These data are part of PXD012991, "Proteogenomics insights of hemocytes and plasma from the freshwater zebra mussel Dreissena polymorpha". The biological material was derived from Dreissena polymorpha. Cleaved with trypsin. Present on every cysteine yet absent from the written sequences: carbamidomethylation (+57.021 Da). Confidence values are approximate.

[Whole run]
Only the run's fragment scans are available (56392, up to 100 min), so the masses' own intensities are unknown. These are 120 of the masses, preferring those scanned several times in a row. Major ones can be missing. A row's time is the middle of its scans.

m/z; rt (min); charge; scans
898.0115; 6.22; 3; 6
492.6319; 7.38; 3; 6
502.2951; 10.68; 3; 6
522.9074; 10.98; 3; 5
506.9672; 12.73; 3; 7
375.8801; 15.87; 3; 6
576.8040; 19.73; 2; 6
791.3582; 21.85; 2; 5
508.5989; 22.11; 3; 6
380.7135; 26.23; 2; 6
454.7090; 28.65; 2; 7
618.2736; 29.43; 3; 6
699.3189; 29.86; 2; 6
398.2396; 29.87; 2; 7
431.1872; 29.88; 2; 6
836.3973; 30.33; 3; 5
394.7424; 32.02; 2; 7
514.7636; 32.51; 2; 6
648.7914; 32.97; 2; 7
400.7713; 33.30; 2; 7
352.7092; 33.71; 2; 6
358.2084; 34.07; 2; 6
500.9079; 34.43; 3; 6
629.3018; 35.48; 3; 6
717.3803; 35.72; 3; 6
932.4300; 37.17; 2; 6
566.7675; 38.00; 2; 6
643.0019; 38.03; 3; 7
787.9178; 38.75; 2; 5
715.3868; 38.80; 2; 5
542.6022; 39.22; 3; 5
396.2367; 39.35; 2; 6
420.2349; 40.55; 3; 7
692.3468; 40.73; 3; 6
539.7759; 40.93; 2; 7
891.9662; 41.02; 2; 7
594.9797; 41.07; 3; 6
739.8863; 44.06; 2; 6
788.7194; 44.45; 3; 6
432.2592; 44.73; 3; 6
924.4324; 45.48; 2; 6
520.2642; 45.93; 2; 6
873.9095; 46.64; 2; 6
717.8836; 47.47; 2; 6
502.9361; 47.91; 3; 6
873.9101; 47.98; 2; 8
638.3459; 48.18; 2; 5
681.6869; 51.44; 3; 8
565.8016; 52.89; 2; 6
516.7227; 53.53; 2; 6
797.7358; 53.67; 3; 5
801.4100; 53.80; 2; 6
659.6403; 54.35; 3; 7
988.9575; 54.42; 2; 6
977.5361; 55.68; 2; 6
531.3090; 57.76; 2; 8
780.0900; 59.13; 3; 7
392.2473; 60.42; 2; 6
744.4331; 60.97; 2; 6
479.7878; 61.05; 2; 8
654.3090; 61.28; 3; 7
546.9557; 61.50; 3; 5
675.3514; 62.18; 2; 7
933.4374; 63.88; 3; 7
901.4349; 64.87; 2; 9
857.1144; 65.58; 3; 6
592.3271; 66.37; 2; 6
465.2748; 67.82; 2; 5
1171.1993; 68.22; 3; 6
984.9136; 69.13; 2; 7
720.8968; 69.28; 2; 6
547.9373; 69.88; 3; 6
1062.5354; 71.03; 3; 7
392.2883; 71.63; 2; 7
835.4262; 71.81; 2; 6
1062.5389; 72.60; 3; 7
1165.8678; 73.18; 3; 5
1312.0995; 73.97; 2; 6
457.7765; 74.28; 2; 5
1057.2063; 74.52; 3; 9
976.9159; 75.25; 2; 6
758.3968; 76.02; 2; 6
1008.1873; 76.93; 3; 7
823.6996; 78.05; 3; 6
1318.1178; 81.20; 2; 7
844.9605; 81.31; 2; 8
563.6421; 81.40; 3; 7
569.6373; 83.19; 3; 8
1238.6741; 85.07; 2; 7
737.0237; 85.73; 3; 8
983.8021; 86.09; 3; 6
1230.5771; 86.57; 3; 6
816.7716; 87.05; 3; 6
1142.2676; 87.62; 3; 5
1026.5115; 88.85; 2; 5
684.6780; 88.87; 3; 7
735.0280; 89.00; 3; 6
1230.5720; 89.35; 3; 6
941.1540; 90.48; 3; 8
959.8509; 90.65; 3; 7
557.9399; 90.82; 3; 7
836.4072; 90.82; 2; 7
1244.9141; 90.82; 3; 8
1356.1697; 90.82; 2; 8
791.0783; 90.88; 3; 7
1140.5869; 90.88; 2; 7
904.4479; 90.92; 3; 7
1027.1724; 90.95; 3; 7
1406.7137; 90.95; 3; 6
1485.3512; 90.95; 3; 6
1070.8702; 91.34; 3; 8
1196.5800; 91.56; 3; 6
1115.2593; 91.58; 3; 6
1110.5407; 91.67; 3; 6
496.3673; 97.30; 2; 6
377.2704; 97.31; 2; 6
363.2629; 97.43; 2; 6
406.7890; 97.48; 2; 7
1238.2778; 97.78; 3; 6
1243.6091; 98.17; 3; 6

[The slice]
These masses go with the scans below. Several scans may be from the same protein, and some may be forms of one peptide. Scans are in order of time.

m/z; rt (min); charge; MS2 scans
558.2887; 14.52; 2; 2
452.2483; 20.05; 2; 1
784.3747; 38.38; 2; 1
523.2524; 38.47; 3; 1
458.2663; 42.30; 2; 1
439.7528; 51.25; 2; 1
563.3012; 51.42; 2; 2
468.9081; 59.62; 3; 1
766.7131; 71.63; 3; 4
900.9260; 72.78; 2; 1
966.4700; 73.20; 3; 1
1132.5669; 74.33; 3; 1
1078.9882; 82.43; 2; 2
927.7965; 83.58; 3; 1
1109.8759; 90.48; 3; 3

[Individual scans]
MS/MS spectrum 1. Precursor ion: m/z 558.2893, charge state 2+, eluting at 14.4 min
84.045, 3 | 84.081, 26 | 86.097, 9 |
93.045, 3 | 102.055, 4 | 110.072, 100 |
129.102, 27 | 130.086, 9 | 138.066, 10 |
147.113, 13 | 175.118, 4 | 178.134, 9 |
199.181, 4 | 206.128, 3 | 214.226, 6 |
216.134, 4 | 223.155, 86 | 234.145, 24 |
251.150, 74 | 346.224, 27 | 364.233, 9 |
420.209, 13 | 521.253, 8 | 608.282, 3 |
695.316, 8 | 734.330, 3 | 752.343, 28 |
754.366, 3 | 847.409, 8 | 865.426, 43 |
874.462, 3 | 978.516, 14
Peak annotations: E-H2O immonium 84.045 | K-NH3 immonium 84.081 | L/I immonium 86.097 | E immonium 102.055 | H immonium 110.072 | y(1)-H2O 129.102 | y(1)-NH3 130.086 | y(1) 147.113 | y(2)-H2O 216.134 | a(2) 223.155 | y(2) 234.145 | b(2) 251.150 | b(3)-H2O 346.224 | b(3) 364.233 | y(4) 420.209 | y(5) 521.253 | y(6) 608.282 | y(7) 695.316 | y(8)-H2O 734.330 | y(8) 752.343 | y(9)-H2O 847.409 | y(9) 865.426 | y(10) 978.516
Top candidate: HLIGSSTGESK
Match confidence: 0.99
From: 14-3-3 protein epsilon (DPMN_015443, A0A9D4S663)

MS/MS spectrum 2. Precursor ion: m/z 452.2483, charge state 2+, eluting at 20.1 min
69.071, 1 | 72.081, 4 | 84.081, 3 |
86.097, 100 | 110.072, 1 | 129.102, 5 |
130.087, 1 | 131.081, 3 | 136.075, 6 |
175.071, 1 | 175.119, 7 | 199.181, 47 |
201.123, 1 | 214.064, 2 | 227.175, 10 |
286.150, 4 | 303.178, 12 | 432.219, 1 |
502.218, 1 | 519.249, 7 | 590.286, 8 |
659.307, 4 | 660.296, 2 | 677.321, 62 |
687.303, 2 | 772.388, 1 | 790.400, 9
Peak annotations: L/I immonium 86.097 | y(1) 175.119 | a(2) 199.181 | internal LS 201.123 | b(2) 227.175 | y(2)-NH3 286.150 | y(2) 303.178 | y(3) 432.219 | y(4)-NH3 502.218 | y(4) 519.249 | y(5) 590.286 | y(6)-H2O 659.307 | y(6)-NH3 660.296 | y(6) 677.321 | y(7)-H2O 772.388 | y(7) 790.400
Top candidate: ILSASEQR
Match confidence: 0.99
From: 14-3-3 protein epsilon (DPMN_015443, A0A9D4S663)

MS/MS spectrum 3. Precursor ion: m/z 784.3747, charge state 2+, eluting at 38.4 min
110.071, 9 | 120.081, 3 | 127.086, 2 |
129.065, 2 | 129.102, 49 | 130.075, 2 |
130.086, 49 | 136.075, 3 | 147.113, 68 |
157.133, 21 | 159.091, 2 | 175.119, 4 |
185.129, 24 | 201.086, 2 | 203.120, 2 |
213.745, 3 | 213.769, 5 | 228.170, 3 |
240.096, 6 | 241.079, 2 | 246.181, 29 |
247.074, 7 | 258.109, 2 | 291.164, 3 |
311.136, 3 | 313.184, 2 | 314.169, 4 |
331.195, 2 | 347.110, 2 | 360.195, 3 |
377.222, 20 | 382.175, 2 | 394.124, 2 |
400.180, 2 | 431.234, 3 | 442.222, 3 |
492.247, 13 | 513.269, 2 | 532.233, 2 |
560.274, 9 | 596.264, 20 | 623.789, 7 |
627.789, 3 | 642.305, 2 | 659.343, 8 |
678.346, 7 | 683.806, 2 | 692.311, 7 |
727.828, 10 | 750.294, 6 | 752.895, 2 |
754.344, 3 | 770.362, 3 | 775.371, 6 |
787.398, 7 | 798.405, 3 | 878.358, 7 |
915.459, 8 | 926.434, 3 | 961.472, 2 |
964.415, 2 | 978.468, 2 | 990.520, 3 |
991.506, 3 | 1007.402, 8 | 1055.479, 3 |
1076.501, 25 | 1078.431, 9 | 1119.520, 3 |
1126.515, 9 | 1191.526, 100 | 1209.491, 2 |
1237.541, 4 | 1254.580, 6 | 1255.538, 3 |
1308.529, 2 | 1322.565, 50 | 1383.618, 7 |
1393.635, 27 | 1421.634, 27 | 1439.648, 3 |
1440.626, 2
Peak annotations: y(1)-H2O 129.102 | y(1)-NH3 130.086 | Y immonium 136.075 | y(1) 147.113 | a(2) 157.133 | b(2) 185.129 | internal AE 201.086 | y(2)-H2O 228.170 | internal EQ-H2O 240.096 | y(2) 246.181 | internal DM 247.074 | internal EQ 258.109 | b(3) 314.169 | y(3)-NH3 360.195 | y(3) 377.222 | internal YDD 394.124 | internal AEQA 400.180 | b(4) 442.222 | y(4) 492.247 | b(5) 513.269 | b(10)^2 596.264 | y(10)^2 627.789 | b(6) 642.305 | y(11)-NH3^2 683.806 | y(11)^2 692.311 | y(12)^2 727.828 | prec-H2O^2 775.371 | b(7) 798.405 | y(7) 926.434 | b(8) 961.472 | y(8) 1055.479 | b(9) 1076.501 | y(9) 1126.515 | b(10) 1191.526 | y(10)-NH3 1237.541 | y(10) 1254.580 | b(11) 1322.565 | y(11) 1383.618 | a(12) 1393.635 | b(12) 1421.634
Top candidate: LAEQAERYDDMVK
Match confidence: 0.99
From: 14-3-3 protein epsilon (DPMN_015443, A0A9D4S663)

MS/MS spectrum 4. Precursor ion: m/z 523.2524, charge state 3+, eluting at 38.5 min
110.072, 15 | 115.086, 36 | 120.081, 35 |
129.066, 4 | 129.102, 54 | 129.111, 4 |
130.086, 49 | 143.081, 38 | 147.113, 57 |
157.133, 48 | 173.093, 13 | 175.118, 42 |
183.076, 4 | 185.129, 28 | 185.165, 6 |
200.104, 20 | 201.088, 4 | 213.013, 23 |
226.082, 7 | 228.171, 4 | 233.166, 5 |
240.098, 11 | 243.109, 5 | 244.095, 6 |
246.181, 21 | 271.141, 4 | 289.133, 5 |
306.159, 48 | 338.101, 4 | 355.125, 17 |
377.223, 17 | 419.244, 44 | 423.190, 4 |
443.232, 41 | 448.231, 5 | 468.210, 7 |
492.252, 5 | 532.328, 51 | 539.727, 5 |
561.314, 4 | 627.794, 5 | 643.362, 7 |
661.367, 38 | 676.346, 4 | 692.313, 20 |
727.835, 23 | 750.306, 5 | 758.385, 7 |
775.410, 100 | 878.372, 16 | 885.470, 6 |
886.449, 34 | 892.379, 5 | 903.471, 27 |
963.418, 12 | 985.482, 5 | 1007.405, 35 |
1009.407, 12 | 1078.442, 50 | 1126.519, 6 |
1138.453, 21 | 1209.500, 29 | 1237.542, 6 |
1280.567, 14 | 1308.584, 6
The same neutral mass as scan 3, in a different charge state and at about the same time. The peaks in common include that scan's y(1), y(2), y(3), y(4), y(9), y(10)^2, y(11)^2 and y(12)^2.
Peak annotations: y(1)-H2O 129.102 | y(1)-NH3 130.086 | y(1) 147.113 | a(2) 157.133 | b(2) 185.129 | y(2)-H2O 228.171 | y(2) 246.181 | y(3) 377.223 | y(4) 492.252 | y(10)^2 627.794 | y(11)^2 692.313 | y(12)^2 727.835 | y(9) 1126.519 | y(10)-NH3 1237.542
Top candidate: LAEQAERYDDMVK
Match confidence: 0.99
From: 14-3-3 protein epsilon (DPMN_015443, A0A9D4S663)

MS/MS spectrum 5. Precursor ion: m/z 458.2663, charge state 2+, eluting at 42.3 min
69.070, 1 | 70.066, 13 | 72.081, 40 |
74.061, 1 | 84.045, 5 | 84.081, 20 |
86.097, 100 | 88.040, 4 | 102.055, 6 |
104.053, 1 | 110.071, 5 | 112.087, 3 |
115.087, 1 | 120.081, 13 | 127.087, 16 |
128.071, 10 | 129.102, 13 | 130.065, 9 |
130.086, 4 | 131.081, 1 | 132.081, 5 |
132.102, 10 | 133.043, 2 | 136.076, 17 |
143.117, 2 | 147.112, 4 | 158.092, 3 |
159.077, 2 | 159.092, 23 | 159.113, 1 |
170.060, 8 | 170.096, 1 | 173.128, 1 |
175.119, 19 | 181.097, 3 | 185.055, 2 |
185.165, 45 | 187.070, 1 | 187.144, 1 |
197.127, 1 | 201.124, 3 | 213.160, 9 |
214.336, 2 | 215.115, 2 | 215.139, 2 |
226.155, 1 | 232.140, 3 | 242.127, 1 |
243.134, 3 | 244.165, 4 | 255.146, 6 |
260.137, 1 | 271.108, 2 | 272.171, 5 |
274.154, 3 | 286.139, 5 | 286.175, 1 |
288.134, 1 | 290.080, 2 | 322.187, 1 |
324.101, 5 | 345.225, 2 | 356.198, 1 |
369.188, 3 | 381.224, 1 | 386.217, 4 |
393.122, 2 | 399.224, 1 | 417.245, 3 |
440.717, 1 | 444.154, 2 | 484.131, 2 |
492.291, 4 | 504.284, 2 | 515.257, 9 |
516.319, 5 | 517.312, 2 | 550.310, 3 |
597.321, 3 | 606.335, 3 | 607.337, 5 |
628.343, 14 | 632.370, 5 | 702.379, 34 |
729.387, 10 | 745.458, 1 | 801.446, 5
Peak annotations: no assignments
Top candidate: none found

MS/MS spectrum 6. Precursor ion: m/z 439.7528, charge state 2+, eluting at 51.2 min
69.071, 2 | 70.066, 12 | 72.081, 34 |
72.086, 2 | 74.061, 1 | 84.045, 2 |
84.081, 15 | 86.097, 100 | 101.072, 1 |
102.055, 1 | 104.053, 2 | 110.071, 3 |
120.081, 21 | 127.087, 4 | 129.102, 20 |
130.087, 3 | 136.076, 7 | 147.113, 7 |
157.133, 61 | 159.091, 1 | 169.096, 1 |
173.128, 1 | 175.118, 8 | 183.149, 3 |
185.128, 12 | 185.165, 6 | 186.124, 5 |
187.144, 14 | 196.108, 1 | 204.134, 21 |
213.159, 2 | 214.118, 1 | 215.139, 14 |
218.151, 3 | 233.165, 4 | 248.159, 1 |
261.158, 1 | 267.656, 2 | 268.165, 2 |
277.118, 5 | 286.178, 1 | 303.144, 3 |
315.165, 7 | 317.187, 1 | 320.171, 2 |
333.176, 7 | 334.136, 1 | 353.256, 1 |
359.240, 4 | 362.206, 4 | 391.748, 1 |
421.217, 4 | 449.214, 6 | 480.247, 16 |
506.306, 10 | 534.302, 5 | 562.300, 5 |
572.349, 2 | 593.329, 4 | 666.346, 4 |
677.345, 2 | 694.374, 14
Peak annotations: T immonium 74.061 | E-H2O immonium 84.045 | K-NH3 immonium 84.081 | L/I immonium 86.097 | E immonium 102.055 | F immonium 120.081 | y(1)-H2O 129.102 | y(1)-NH3 130.087 | y(1) 147.113 | a(2) 157.133 | b(2) 185.128 | y(2)-H2O 186.124 | internal IT-CO 187.144 | y(2) 204.134 | internal IT 215.139 | internal IF-CO 233.165 | internal IF 261.158 | b(3)-H2O 268.165 | internal FE 277.118 | b(3) 286.178 | y(3)-H2O 315.165 | y(3) 333.176 | internal TIF 362.206 | y(4) 480.247 | y(5) 593.329 | y(6)-NH3 677.345 | y(6) 694.374
Top candidate: AITIFEGK
Match confidence: 0.99
From: Dynein heavy chain, cytoplasmic (DPMN_093307, A0A9D4R1R3)

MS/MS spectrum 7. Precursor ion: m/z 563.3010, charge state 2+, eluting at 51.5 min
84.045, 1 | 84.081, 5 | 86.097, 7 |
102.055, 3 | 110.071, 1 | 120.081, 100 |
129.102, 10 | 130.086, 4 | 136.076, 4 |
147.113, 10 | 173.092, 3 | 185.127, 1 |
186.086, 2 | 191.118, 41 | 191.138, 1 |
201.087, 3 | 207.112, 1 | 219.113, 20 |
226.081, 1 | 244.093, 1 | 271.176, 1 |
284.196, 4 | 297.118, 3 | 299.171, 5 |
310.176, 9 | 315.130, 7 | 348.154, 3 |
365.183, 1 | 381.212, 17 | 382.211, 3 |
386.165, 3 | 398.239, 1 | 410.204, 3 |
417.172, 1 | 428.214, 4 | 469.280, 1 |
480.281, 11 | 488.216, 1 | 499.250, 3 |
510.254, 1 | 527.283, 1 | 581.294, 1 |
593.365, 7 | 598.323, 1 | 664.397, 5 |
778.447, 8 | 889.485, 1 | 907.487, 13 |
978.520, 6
Peak annotations: E-H2O immonium 84.045 | K-NH3 immonium 84.081 | L/I immonium 86.097 | E immonium 102.055 | F immonium 120.081 | y(1)-H2O 129.102 | y(1)-NH3 130.086 | Y immonium 136.076 | y(1) 147.113 | internal AE-CO 173.092 | internal AL 185.127 | internal NA 186.086 | a(2) 191.118 | internal AE 201.087 | b(2) 219.113 | internal EN-H2O 226.081 | internal EN 244.093 | internal ALV 284.196 | internal AEN-H2O 297.118 | internal NAL 299.171 | y(2) 310.176 | internal AEN 315.130 | b(3) 348.154 | y(3) 381.212 | internal AENA 386.165 | internal NALV 398.239 | internal ENAL 428.214 | y(4) 480.281 | y(5) 593.365 | y(6) 664.397 | y(7) 778.447 | y(8) 907.487 | y(9) 978.520
Top candidate: FAENALVAYK
Match confidence: 0.99
From: 14-3-3 protein epsilon (DPMN_015443, A0A9D4S663)

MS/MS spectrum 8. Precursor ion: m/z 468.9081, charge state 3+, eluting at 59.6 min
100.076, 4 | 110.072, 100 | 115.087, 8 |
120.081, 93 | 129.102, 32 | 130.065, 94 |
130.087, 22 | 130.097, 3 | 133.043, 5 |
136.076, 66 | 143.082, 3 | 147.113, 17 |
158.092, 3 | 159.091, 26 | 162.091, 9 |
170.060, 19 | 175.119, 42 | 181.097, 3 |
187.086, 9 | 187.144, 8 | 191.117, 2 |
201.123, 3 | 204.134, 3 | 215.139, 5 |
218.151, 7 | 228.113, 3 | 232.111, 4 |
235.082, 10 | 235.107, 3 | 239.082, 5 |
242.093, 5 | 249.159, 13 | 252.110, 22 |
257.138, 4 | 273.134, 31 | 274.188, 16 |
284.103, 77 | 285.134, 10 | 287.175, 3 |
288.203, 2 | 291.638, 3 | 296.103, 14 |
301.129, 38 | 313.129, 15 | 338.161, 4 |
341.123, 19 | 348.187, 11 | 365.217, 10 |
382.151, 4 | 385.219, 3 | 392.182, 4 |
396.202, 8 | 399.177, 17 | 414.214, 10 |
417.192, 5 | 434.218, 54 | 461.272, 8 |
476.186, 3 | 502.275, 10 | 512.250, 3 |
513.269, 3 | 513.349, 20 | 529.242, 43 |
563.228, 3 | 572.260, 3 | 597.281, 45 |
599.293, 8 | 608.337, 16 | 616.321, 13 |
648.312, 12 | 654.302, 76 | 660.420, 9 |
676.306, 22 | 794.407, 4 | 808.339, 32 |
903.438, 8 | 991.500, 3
Peak annotations: H immonium 110.072 | F immonium 120.081 | y(1)-H2O 129.102 | y(1)-NH3 130.087 | Y immonium 136.076 | y(1) 147.113 | y(2)-NH3 201.123 | y(2) 218.151 | a(2) 273.134 | b(2) 301.129 | y(3) 365.217 | internal YLD 392.182 | b(3)-H2O 396.202 | internal NHF 399.177 | b(3) 414.214 | y(4) 502.275 | b(4) 529.242 | y(5)-NH3 599.293 | y(5) 616.321 | a(5) 648.312 | b(5) 676.306 | b(7) 903.438 | y(8) 991.500
Top candidate: HYLDFINHFAK
Match confidence: 0.99
From: Dynein heavy chain, cytoplasmic (DPMN_093307, A0A9D4R1R3)

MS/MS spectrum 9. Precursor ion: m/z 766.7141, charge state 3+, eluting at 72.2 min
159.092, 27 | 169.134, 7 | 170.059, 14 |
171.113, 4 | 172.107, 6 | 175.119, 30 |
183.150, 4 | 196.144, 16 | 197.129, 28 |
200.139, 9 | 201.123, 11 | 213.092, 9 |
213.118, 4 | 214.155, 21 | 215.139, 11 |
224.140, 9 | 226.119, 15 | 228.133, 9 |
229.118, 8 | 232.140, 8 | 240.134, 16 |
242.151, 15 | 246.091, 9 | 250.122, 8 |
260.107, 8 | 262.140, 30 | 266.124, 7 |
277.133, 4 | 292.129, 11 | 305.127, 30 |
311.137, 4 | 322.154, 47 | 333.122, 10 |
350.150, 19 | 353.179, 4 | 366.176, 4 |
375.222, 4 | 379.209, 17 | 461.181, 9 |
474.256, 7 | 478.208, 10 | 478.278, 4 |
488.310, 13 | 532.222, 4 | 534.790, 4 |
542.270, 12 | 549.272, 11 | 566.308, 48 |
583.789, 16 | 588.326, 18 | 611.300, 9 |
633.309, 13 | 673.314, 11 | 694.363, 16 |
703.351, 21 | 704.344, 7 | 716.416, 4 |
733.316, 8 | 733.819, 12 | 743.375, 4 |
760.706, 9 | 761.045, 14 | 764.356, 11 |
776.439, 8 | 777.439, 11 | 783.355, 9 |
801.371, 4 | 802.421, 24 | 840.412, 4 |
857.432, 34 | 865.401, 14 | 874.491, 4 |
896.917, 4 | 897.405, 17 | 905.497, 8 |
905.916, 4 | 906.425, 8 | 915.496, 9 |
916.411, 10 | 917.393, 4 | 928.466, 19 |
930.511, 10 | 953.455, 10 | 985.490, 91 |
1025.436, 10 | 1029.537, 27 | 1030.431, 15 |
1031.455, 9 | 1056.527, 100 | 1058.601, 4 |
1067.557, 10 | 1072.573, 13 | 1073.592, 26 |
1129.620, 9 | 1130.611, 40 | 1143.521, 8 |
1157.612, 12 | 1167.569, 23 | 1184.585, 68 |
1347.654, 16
Peak annotations: a(2) 214.155 | b(2)-H2O 224.140 | b(2) 242.151 | y(2) 262.140 | b(3)-H2O 353.179 | y(3) 375.222 | y(4) 488.310 | b(5)-NH3 611.300 | y(6) 716.416 | b(12)-H2O^2 733.316 | b(12)-NH3^2 733.819 | prec-H2O^3 760.706 | prec-NH3^3 761.045 | b(13)-NH3^2 783.355 | b(15)-H2O^2 896.917 | b(15)-NH3^2 897.405 | b(15)^2 905.916 | y(8) 930.511 | b(8)-NH3 953.455 | y(9) 1067.557
Top candidate: QIEKELNDTCHDVLDLLDK
Match confidence: 0.90
From: 14-3-3 protein epsilon (DPMN_015443, A0A9D4S663)

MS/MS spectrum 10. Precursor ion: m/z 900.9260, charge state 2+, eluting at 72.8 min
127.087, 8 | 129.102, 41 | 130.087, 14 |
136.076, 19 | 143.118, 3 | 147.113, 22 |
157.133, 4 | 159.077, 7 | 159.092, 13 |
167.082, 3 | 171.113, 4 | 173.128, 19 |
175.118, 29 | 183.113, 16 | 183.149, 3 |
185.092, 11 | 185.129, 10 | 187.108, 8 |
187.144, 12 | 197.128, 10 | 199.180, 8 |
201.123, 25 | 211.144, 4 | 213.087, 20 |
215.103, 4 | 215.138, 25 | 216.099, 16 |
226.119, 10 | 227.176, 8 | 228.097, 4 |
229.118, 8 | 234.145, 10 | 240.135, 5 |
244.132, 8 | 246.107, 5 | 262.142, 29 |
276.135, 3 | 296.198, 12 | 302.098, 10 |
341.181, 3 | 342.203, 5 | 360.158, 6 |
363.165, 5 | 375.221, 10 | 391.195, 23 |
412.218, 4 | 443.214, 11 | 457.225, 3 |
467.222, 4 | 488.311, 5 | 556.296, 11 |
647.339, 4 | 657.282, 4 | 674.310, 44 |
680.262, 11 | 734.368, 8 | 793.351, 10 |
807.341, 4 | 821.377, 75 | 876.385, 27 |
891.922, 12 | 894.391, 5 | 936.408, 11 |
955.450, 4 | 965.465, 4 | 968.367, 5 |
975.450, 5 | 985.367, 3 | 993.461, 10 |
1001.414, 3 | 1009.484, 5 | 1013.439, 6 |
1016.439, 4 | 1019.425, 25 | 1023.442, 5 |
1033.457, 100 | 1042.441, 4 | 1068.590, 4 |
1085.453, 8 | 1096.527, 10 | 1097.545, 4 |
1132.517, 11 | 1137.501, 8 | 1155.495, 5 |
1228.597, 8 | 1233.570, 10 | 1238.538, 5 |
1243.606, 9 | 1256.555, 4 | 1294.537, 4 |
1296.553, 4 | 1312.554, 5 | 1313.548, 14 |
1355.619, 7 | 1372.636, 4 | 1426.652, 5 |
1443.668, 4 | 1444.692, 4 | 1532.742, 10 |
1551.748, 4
Peak annotations: y(1)-H2O 129.102 | y(1)-NH3 130.087 | y(1) 147.113 | a(2) 215.138 | y(2)-H2O 244.132 | y(2) 262.142 | y(3) 375.221 | y(4) 488.311 | prec-NH3^2 891.922 | b(8) 985.367 | b(11)-H2O 1294.537 | b(11) 1312.554 | b(11)+i 1313.548 | y(12)-NH3 1426.652 | y(12) 1443.668
Top candidate: ELNDTCHDVLDLLDK at M+1
Match confidence: 0.65
Also possible: none of these (0.35)
From: 14-3-3 protein epsilon (DPMN_015443, A0A9D4S663), if the peptide is right

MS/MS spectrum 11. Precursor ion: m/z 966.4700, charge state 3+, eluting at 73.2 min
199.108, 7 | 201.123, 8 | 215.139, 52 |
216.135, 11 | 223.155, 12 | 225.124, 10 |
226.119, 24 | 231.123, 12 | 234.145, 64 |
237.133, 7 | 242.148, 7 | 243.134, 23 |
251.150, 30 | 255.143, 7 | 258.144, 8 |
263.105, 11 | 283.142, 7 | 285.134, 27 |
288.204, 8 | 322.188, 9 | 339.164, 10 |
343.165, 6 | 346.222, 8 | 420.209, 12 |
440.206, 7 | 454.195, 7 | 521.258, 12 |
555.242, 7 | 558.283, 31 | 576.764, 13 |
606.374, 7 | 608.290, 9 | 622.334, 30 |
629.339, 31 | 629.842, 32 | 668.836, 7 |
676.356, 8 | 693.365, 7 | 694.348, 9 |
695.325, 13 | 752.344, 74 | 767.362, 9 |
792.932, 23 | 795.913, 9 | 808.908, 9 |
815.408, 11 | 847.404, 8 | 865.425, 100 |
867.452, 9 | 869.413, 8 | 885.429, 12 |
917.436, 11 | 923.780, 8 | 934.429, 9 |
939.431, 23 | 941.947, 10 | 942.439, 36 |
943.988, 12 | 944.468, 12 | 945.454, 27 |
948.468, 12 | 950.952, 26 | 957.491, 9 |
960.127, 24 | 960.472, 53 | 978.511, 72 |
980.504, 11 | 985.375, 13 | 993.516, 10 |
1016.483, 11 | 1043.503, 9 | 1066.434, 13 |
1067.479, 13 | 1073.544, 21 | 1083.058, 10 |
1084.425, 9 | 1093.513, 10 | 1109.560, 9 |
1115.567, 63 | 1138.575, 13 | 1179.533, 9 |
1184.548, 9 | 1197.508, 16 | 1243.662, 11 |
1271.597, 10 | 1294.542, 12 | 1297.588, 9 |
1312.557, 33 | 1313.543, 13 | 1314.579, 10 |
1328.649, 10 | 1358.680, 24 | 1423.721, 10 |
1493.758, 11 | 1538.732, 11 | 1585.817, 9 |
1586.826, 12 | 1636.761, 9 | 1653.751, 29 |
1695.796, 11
Peak annotations: a(2) 215.139 | y(2)-H2O 216.135 | internal HL-CO 223.155 | b(2)-H2O 225.124 | y(2) 234.145 | b(2) 243.134 | internal HL 251.150 | internal IGS 258.144 | b(3)-H2O 339.164 | y(4) 420.209 | b(4)-H2O 454.195 | y(5) 521.258 | b(5)-H2O 555.242 | y(11)^2 558.283 | y(6) 608.290 | y(12)^2 622.334 | y(7) 695.325 | y(8) 752.344 | y(15)^2 792.932 | y(9)-H2O 847.404 | y(9) 865.425 | y(24)^3 885.429 | b(16)-H2O^2 950.952 | prec-H2O^3 960.127 | prec-NH3^3 960.472 | y(10) 978.511 | b(8) 985.375 | b(17)^2 1016.483 | b(9)-H2O 1066.434 | y(20)-H2O^2 1073.544 | b(9) 1084.425 | y(11) 1115.567 | b(10) 1197.508 | y(12) 1243.662 | b(11)-H2O 1294.542 | b(11) 1312.557 | y(13) 1358.680 | b(13) 1538.732 | b(14) 1653.751
Top candidate: ELNDTCHDVLDLLDKHLIGSSTGESK at M+1
Match confidence: 0.99
From: 14-3-3 protein epsilon (DPMN_015443, A0A9D4S663)

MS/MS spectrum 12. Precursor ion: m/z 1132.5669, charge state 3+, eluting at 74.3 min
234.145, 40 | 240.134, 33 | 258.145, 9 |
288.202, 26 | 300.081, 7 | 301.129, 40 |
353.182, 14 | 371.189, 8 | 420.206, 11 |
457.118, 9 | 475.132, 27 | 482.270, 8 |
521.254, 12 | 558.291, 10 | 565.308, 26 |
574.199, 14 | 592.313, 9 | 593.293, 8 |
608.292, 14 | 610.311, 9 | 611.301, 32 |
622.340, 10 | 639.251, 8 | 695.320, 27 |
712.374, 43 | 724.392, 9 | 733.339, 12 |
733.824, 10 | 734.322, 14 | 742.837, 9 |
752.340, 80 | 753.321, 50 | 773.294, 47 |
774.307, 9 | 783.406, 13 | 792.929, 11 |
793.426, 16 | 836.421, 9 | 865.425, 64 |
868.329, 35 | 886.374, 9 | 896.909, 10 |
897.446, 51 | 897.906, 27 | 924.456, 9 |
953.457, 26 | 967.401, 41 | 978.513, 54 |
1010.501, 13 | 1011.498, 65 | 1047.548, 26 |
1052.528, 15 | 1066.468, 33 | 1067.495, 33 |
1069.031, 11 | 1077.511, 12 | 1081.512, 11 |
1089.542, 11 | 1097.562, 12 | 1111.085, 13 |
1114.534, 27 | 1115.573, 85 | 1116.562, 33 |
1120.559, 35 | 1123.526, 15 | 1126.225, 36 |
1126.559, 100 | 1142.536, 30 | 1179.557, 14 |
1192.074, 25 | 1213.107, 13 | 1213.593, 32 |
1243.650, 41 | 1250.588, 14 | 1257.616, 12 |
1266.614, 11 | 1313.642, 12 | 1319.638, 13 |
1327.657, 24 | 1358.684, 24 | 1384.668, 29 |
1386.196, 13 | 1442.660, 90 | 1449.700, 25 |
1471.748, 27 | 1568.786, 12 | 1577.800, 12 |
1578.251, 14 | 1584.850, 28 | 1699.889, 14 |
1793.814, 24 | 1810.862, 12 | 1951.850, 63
Peak annotations: y(2) 234.145 | internal EK-H2O 240.134 | internal EK 258.145 | b(3)-H2O 353.182 | b(3) 371.189 | y(4) 420.206 | b(4)-NH3 482.270 | y(5) 521.254 | y(11)^2 558.291 | y(6) 608.292 | b(5)-H2O 610.311 | b(5)-NH3 611.301 | y(12)^2 622.340 | y(7) 695.320 | b(6)-NH3 724.392 | b(12)-NH3^2 733.824 | y(8)-H2O 734.322 | y(8) 752.340 | y(15)^2 792.929 | y(15)^2+i 793.426 | y(9) 865.425 | b(15)-H2O^2 896.909 | b(8)-NH3 953.457 | y(10) 978.513 | b(17)-NH3^2 1010.501 | b(18)-H2O^2 1067.495 | y(29)^3 1089.542 | y(11)-H2O 1097.562 | y(11) 1115.573 | prec-H2O^3 1126.225 | prec-NH3^3 1126.559 | y(22)^2 1213.107 | y(12) 1243.650 | b(22)-NH3^2 1313.642 | y(24)^2 1327.657 | y(13) 1358.684 | y(14) 1471.748 | y(28)-NH3^2 1568.786 | y(15) 1584.850 | y(16) 1699.889 | b(15)-NH3 1793.814 | b(15) 1810.862
Top candidate: QIEKELNDTCHDVLDLLDKHLIGSSTGESK at M+1
Match confidence: 0.95
From: 14-3-3 protein epsilon (DPMN_015443, A0A9D4S663)

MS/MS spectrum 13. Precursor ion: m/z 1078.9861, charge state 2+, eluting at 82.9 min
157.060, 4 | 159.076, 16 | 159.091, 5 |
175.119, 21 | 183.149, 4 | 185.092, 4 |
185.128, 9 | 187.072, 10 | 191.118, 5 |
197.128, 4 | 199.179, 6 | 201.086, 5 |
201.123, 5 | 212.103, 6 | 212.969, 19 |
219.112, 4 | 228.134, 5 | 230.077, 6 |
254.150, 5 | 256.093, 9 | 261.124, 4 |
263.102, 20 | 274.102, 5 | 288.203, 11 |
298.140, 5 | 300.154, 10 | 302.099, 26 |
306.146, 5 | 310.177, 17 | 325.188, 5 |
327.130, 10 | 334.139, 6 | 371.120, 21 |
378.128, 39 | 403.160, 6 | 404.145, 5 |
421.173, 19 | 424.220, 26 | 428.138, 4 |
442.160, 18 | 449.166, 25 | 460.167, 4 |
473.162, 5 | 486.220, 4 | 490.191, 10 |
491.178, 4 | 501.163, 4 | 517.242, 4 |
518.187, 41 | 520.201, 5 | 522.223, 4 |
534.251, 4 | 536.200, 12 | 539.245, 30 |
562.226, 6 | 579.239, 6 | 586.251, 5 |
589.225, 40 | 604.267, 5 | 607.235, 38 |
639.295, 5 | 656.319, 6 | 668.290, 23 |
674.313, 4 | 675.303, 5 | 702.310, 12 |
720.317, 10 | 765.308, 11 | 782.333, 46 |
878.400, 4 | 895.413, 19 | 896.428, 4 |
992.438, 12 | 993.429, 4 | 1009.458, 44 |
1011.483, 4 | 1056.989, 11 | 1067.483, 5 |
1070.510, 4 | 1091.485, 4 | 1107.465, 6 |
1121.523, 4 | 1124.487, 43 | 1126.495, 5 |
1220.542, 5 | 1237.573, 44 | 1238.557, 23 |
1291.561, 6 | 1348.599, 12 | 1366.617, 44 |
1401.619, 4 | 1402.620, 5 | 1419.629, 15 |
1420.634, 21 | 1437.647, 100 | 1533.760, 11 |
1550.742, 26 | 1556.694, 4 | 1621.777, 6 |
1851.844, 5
Peak annotations: b(2) 159.076 | internal AI 185.128 | internal DA 187.072 | internal AF-CO 191.118 | internal AE 201.086 | internal AF 219.112 | internal NL 228.134 | internal DN 230.077 | internal FD 263.102 | internal DAI 300.154 | internal DDA 302.099 | b(3) 306.146 | y(2) 310.177 | internal AFD 334.139 | internal FDD 378.128 | b(4)-H2O 403.160 | b(4) 421.173 | y(3) 424.220 | internal AFDD 449.166 | internal NEDN 473.162 | b(5)-H2O 518.187 | y(4)-NH3 522.223 | b(5) 536.200 | y(4) 539.245 | a(6) 579.239 | b(6)-H2O 589.225 | b(6) 607.235 | y(5) 668.290 | y(11)-NH3^2 675.303 | b(7)-H2O 702.310 | b(7) 720.317 | y(6)-NH3 765.308 | y(6) 782.333 | y(7)-NH3 878.400 | y(7) 895.413 | y(8)-NH3 992.438 | y(8) 1009.458 | y(9)-NH3 1107.465 | y(9) 1124.487 | y(10)-NH3 1220.542 | y(10) 1237.573 | y(11)-H2O 1348.599 | y(11) 1366.617 | y(12)-H2O 1419.629 | y(12)-NH3 1420.634 | y(12) 1437.647 | y(13) 1550.742 | y(14) 1621.777 | y(16) 1851.844
Top candidate: SAFDDAIAELDNLNEDNYK
Match confidence: 0.99
From: 14-3-3 protein epsilon (DPMN_015443, A0A9D4S663)

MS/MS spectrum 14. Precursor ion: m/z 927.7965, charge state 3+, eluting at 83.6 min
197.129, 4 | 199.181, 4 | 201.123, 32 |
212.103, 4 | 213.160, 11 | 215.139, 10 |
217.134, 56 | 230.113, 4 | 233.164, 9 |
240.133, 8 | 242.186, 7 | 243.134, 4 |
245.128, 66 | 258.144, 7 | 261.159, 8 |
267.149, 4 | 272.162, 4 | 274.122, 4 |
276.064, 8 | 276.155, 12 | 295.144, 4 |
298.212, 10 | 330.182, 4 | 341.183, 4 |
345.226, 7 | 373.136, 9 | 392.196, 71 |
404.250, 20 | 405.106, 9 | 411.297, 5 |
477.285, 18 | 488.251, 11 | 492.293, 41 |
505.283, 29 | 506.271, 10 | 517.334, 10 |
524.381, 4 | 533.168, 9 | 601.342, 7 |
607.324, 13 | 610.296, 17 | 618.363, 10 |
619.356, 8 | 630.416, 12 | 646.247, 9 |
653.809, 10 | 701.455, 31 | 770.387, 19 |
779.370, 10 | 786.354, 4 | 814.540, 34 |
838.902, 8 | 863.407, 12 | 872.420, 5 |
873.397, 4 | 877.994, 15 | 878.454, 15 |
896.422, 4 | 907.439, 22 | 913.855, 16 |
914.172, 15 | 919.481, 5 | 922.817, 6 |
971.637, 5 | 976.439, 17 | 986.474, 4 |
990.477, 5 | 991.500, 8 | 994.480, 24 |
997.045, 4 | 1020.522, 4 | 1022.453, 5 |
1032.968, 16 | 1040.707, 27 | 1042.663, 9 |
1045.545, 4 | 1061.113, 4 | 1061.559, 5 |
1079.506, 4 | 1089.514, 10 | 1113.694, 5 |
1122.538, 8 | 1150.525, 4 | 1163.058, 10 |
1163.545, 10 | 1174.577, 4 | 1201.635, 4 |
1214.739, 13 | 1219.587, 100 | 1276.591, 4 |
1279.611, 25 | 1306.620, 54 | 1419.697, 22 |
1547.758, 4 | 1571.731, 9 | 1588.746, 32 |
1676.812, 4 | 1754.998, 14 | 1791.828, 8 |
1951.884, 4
Peak annotations: b(2) 213.160 | y(3) 345.226 | internal DEQ 373.136 | internal PFF 392.196 | internal CDE 405.106 | y(4) 492.293 | internal PFFI 505.283 | internal CDEQ 533.168 | y(5) 607.324 | y(10)^2 610.296 | internal PFFIL 618.363 | y(11)^2 653.809 | y(6) 770.387 | y(14)^2 838.902 | y(15)^2 896.422 | y(7) 907.439 | y(16)^2 976.439 | y(8) 994.480 | y(17)^2 1032.968 | b(18)-NH3^2 1079.506 | y(18)^2 1089.514 | y(9) 1122.538 | y(19)^2 1163.058 | y(10) 1219.587 | y(21)-NH3^2 1276.591 | y(11) 1306.620 | y(12) 1419.697 | y(13) 1547.758 | y(14) 1676.812 | y(15) 1791.828 | y(16) 1951.884
Top candidate: IVPFFILCDEQLSPQSHYDFGLR
Match confidence: 0.99
From: Dynein heavy chain, cytoplasmic (DPMN_093307, A0A9D4R1R3)

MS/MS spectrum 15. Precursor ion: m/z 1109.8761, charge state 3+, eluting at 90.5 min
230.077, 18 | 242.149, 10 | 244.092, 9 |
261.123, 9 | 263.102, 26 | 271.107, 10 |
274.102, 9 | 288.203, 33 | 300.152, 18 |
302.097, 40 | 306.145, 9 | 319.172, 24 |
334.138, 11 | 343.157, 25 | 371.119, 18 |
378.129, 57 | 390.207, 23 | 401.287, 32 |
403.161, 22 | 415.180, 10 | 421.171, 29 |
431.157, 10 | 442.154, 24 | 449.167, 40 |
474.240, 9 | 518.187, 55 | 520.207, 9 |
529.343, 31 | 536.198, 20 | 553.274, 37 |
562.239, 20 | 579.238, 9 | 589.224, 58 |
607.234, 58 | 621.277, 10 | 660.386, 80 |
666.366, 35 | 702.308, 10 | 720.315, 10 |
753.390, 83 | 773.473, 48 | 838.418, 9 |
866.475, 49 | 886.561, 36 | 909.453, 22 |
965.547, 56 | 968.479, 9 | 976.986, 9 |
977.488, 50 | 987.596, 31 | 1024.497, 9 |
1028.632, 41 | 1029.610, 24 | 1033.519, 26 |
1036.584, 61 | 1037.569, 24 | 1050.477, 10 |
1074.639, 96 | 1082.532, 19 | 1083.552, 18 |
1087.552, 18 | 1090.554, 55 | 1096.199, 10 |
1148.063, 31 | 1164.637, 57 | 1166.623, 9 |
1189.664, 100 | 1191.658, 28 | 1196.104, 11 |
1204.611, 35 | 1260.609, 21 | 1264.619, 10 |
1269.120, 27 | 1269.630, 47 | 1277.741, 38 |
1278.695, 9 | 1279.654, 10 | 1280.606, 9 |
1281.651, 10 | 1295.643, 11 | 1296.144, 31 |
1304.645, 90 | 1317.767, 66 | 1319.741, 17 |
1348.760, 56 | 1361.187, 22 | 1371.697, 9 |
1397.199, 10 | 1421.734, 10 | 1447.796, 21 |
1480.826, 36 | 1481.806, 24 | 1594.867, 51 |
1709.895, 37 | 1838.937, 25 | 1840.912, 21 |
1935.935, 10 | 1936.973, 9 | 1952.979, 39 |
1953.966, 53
Compared with scan 13, this peptide measures about 1170.65 Da heavier. Recurring here: scan 13's b(3), b(4), b(5), b(6) and b(7). Shifted by that mass: scan 13's y(2) to 1480.826 (y(12) here), y(3) to 1594.867 (y(13) here), y(4) to 1709.895 (y(14) here), y(5) to 1838.937 (y(15) here), y(6) to 1952.979 (y(16) here).
Peak annotations: internal DN 230.077 | internal QL 242.149 | internal NE 244.092 | internal FD 263.102 | y(2) 288.203 | internal DDA 302.097 | b(3) 306.145 | internal AFD 334.138 | internal FDD 378.129 | y(3) 401.287 | b(4)-H2O 403.161 | internal DDAI 415.180 | b(4) 421.171 | internal AFDD 449.167 | b(5)-H2O 518.187 | y(4) 529.343 | b(5) 536.198 | a(6) 579.238 | b(6)-H2O 589.224 | b(6) 607.234 | y(5) 660.386 | b(7)-H2O 702.308 | b(7) 720.315 | y(6) 773.473 | y(7) 886.561 | y(16)-NH3^2 968.479 | y(16)^2 976.986 | y(8) 987.596 | y(17)^2 1033.519 | y(9) 1074.639 | y(18)^2 1090.554 | y(19)^2 1148.063 | y(10) 1189.664 | y(20)-NH3^2 1196.104 | y(20)^2 1204.611 | y(21)-NH3^2 1260.609 | y(21)^2 1269.120 | y(21)^2+i 1269.630 | y(22)-H2O^2 1295.643 | y(22)-NH3^2 1296.144 | y(22)^2 1304.645 | y(11) 1317.767 | y(23)^2 1361.187 | y(12) 1480.826 | y(13) 1594.867 | y(14) 1709.895 | y(15) 1838.937 | y(16)-NH3 1935.935 | y(16) 1952.979 | y(16)+i 1953.966
Top candidate: SAFDDAIAELDNLNEDNYKDSTLIMQLLR
Match confidence: 0.99
From: 14-3-3 protein epsilon (DPMN_015443, A0A9D4S663)

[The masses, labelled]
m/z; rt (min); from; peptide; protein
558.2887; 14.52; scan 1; HLIGSSTGESK; 14-3-3 protein epsilon (A0A9D4S663)
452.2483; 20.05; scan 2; ILSASEQR; 14-3-3 protein epsilon (A0A9D4S663)
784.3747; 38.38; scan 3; LAEQAERYDDMVK; 14-3-3 protein epsilon (A0A9D4S663)
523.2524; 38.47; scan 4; LAEQAERYDDMVK; 14-3-3 protein epsilon (A0A9D4S663)
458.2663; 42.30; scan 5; not assigned; -
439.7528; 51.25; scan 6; AITIFEGK; Dynein heavy chain, cytoplasmic (A0A9D4R1R3)
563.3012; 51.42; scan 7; FAENALVAYK; 14-3-3 protein epsilon (A0A9D4S663)
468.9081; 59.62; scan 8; HYLDFINHFAK; Dynein heavy chain, cytoplasmic (A0A9D4R1R3)
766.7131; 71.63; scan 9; QIEKELNDTCHDVLDLLDK; 14-3-3 protein epsilon (A0A9D4S663)
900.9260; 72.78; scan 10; ELNDTCHDVLDLLDK at M+1 (uncertain); 14-3-3 protein epsilon (A0A9D4S663), if the peptide is right
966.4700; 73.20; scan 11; ELNDTCHDVLDLLDKHLIGSSTGESK at M+1; 14-3-3 protein epsilon (A0A9D4S663)
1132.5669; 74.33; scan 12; QIEKELNDTCHDVLDLLDKHLIGSSTGESK at M+1; 14-3-3 protein epsilon (A0A9D4S663)
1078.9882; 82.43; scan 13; SAFDDAIAELDNLNEDNYK; 14-3-3 protein epsilon (A0A9D4S663)
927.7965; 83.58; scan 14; IVPFFILCDEQLSPQSHYDFGLR; Dynein heavy chain, cytoplasmic (A0A9D4R1R3)
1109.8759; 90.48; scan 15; SAFDDAIAELDNLNEDNYKDSTLIMQLLR; 14-3-3 protein epsilon (A0A9D4S663)

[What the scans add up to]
- Scans 1, 2, 3, 4, 7, 9, 11, 12, 13 and 15: 9 peptides of 14-3-3 protein epsilon (DPMN_015443, A0A9D4S663). These scans cover residues 13-25, 62-69, 89-118, 144-153 and 197-225 of its 257 residues. Scan 10 may belong here too.
- Scans 6, 8 and 14: 3 peptides of Dynein heavy chain, cytoplasmic (DPMN_093307, A0A9D4R1R3). These scans cover residues 1278-1285, 2067-2089 and 3335-3345 of its 4291 residues.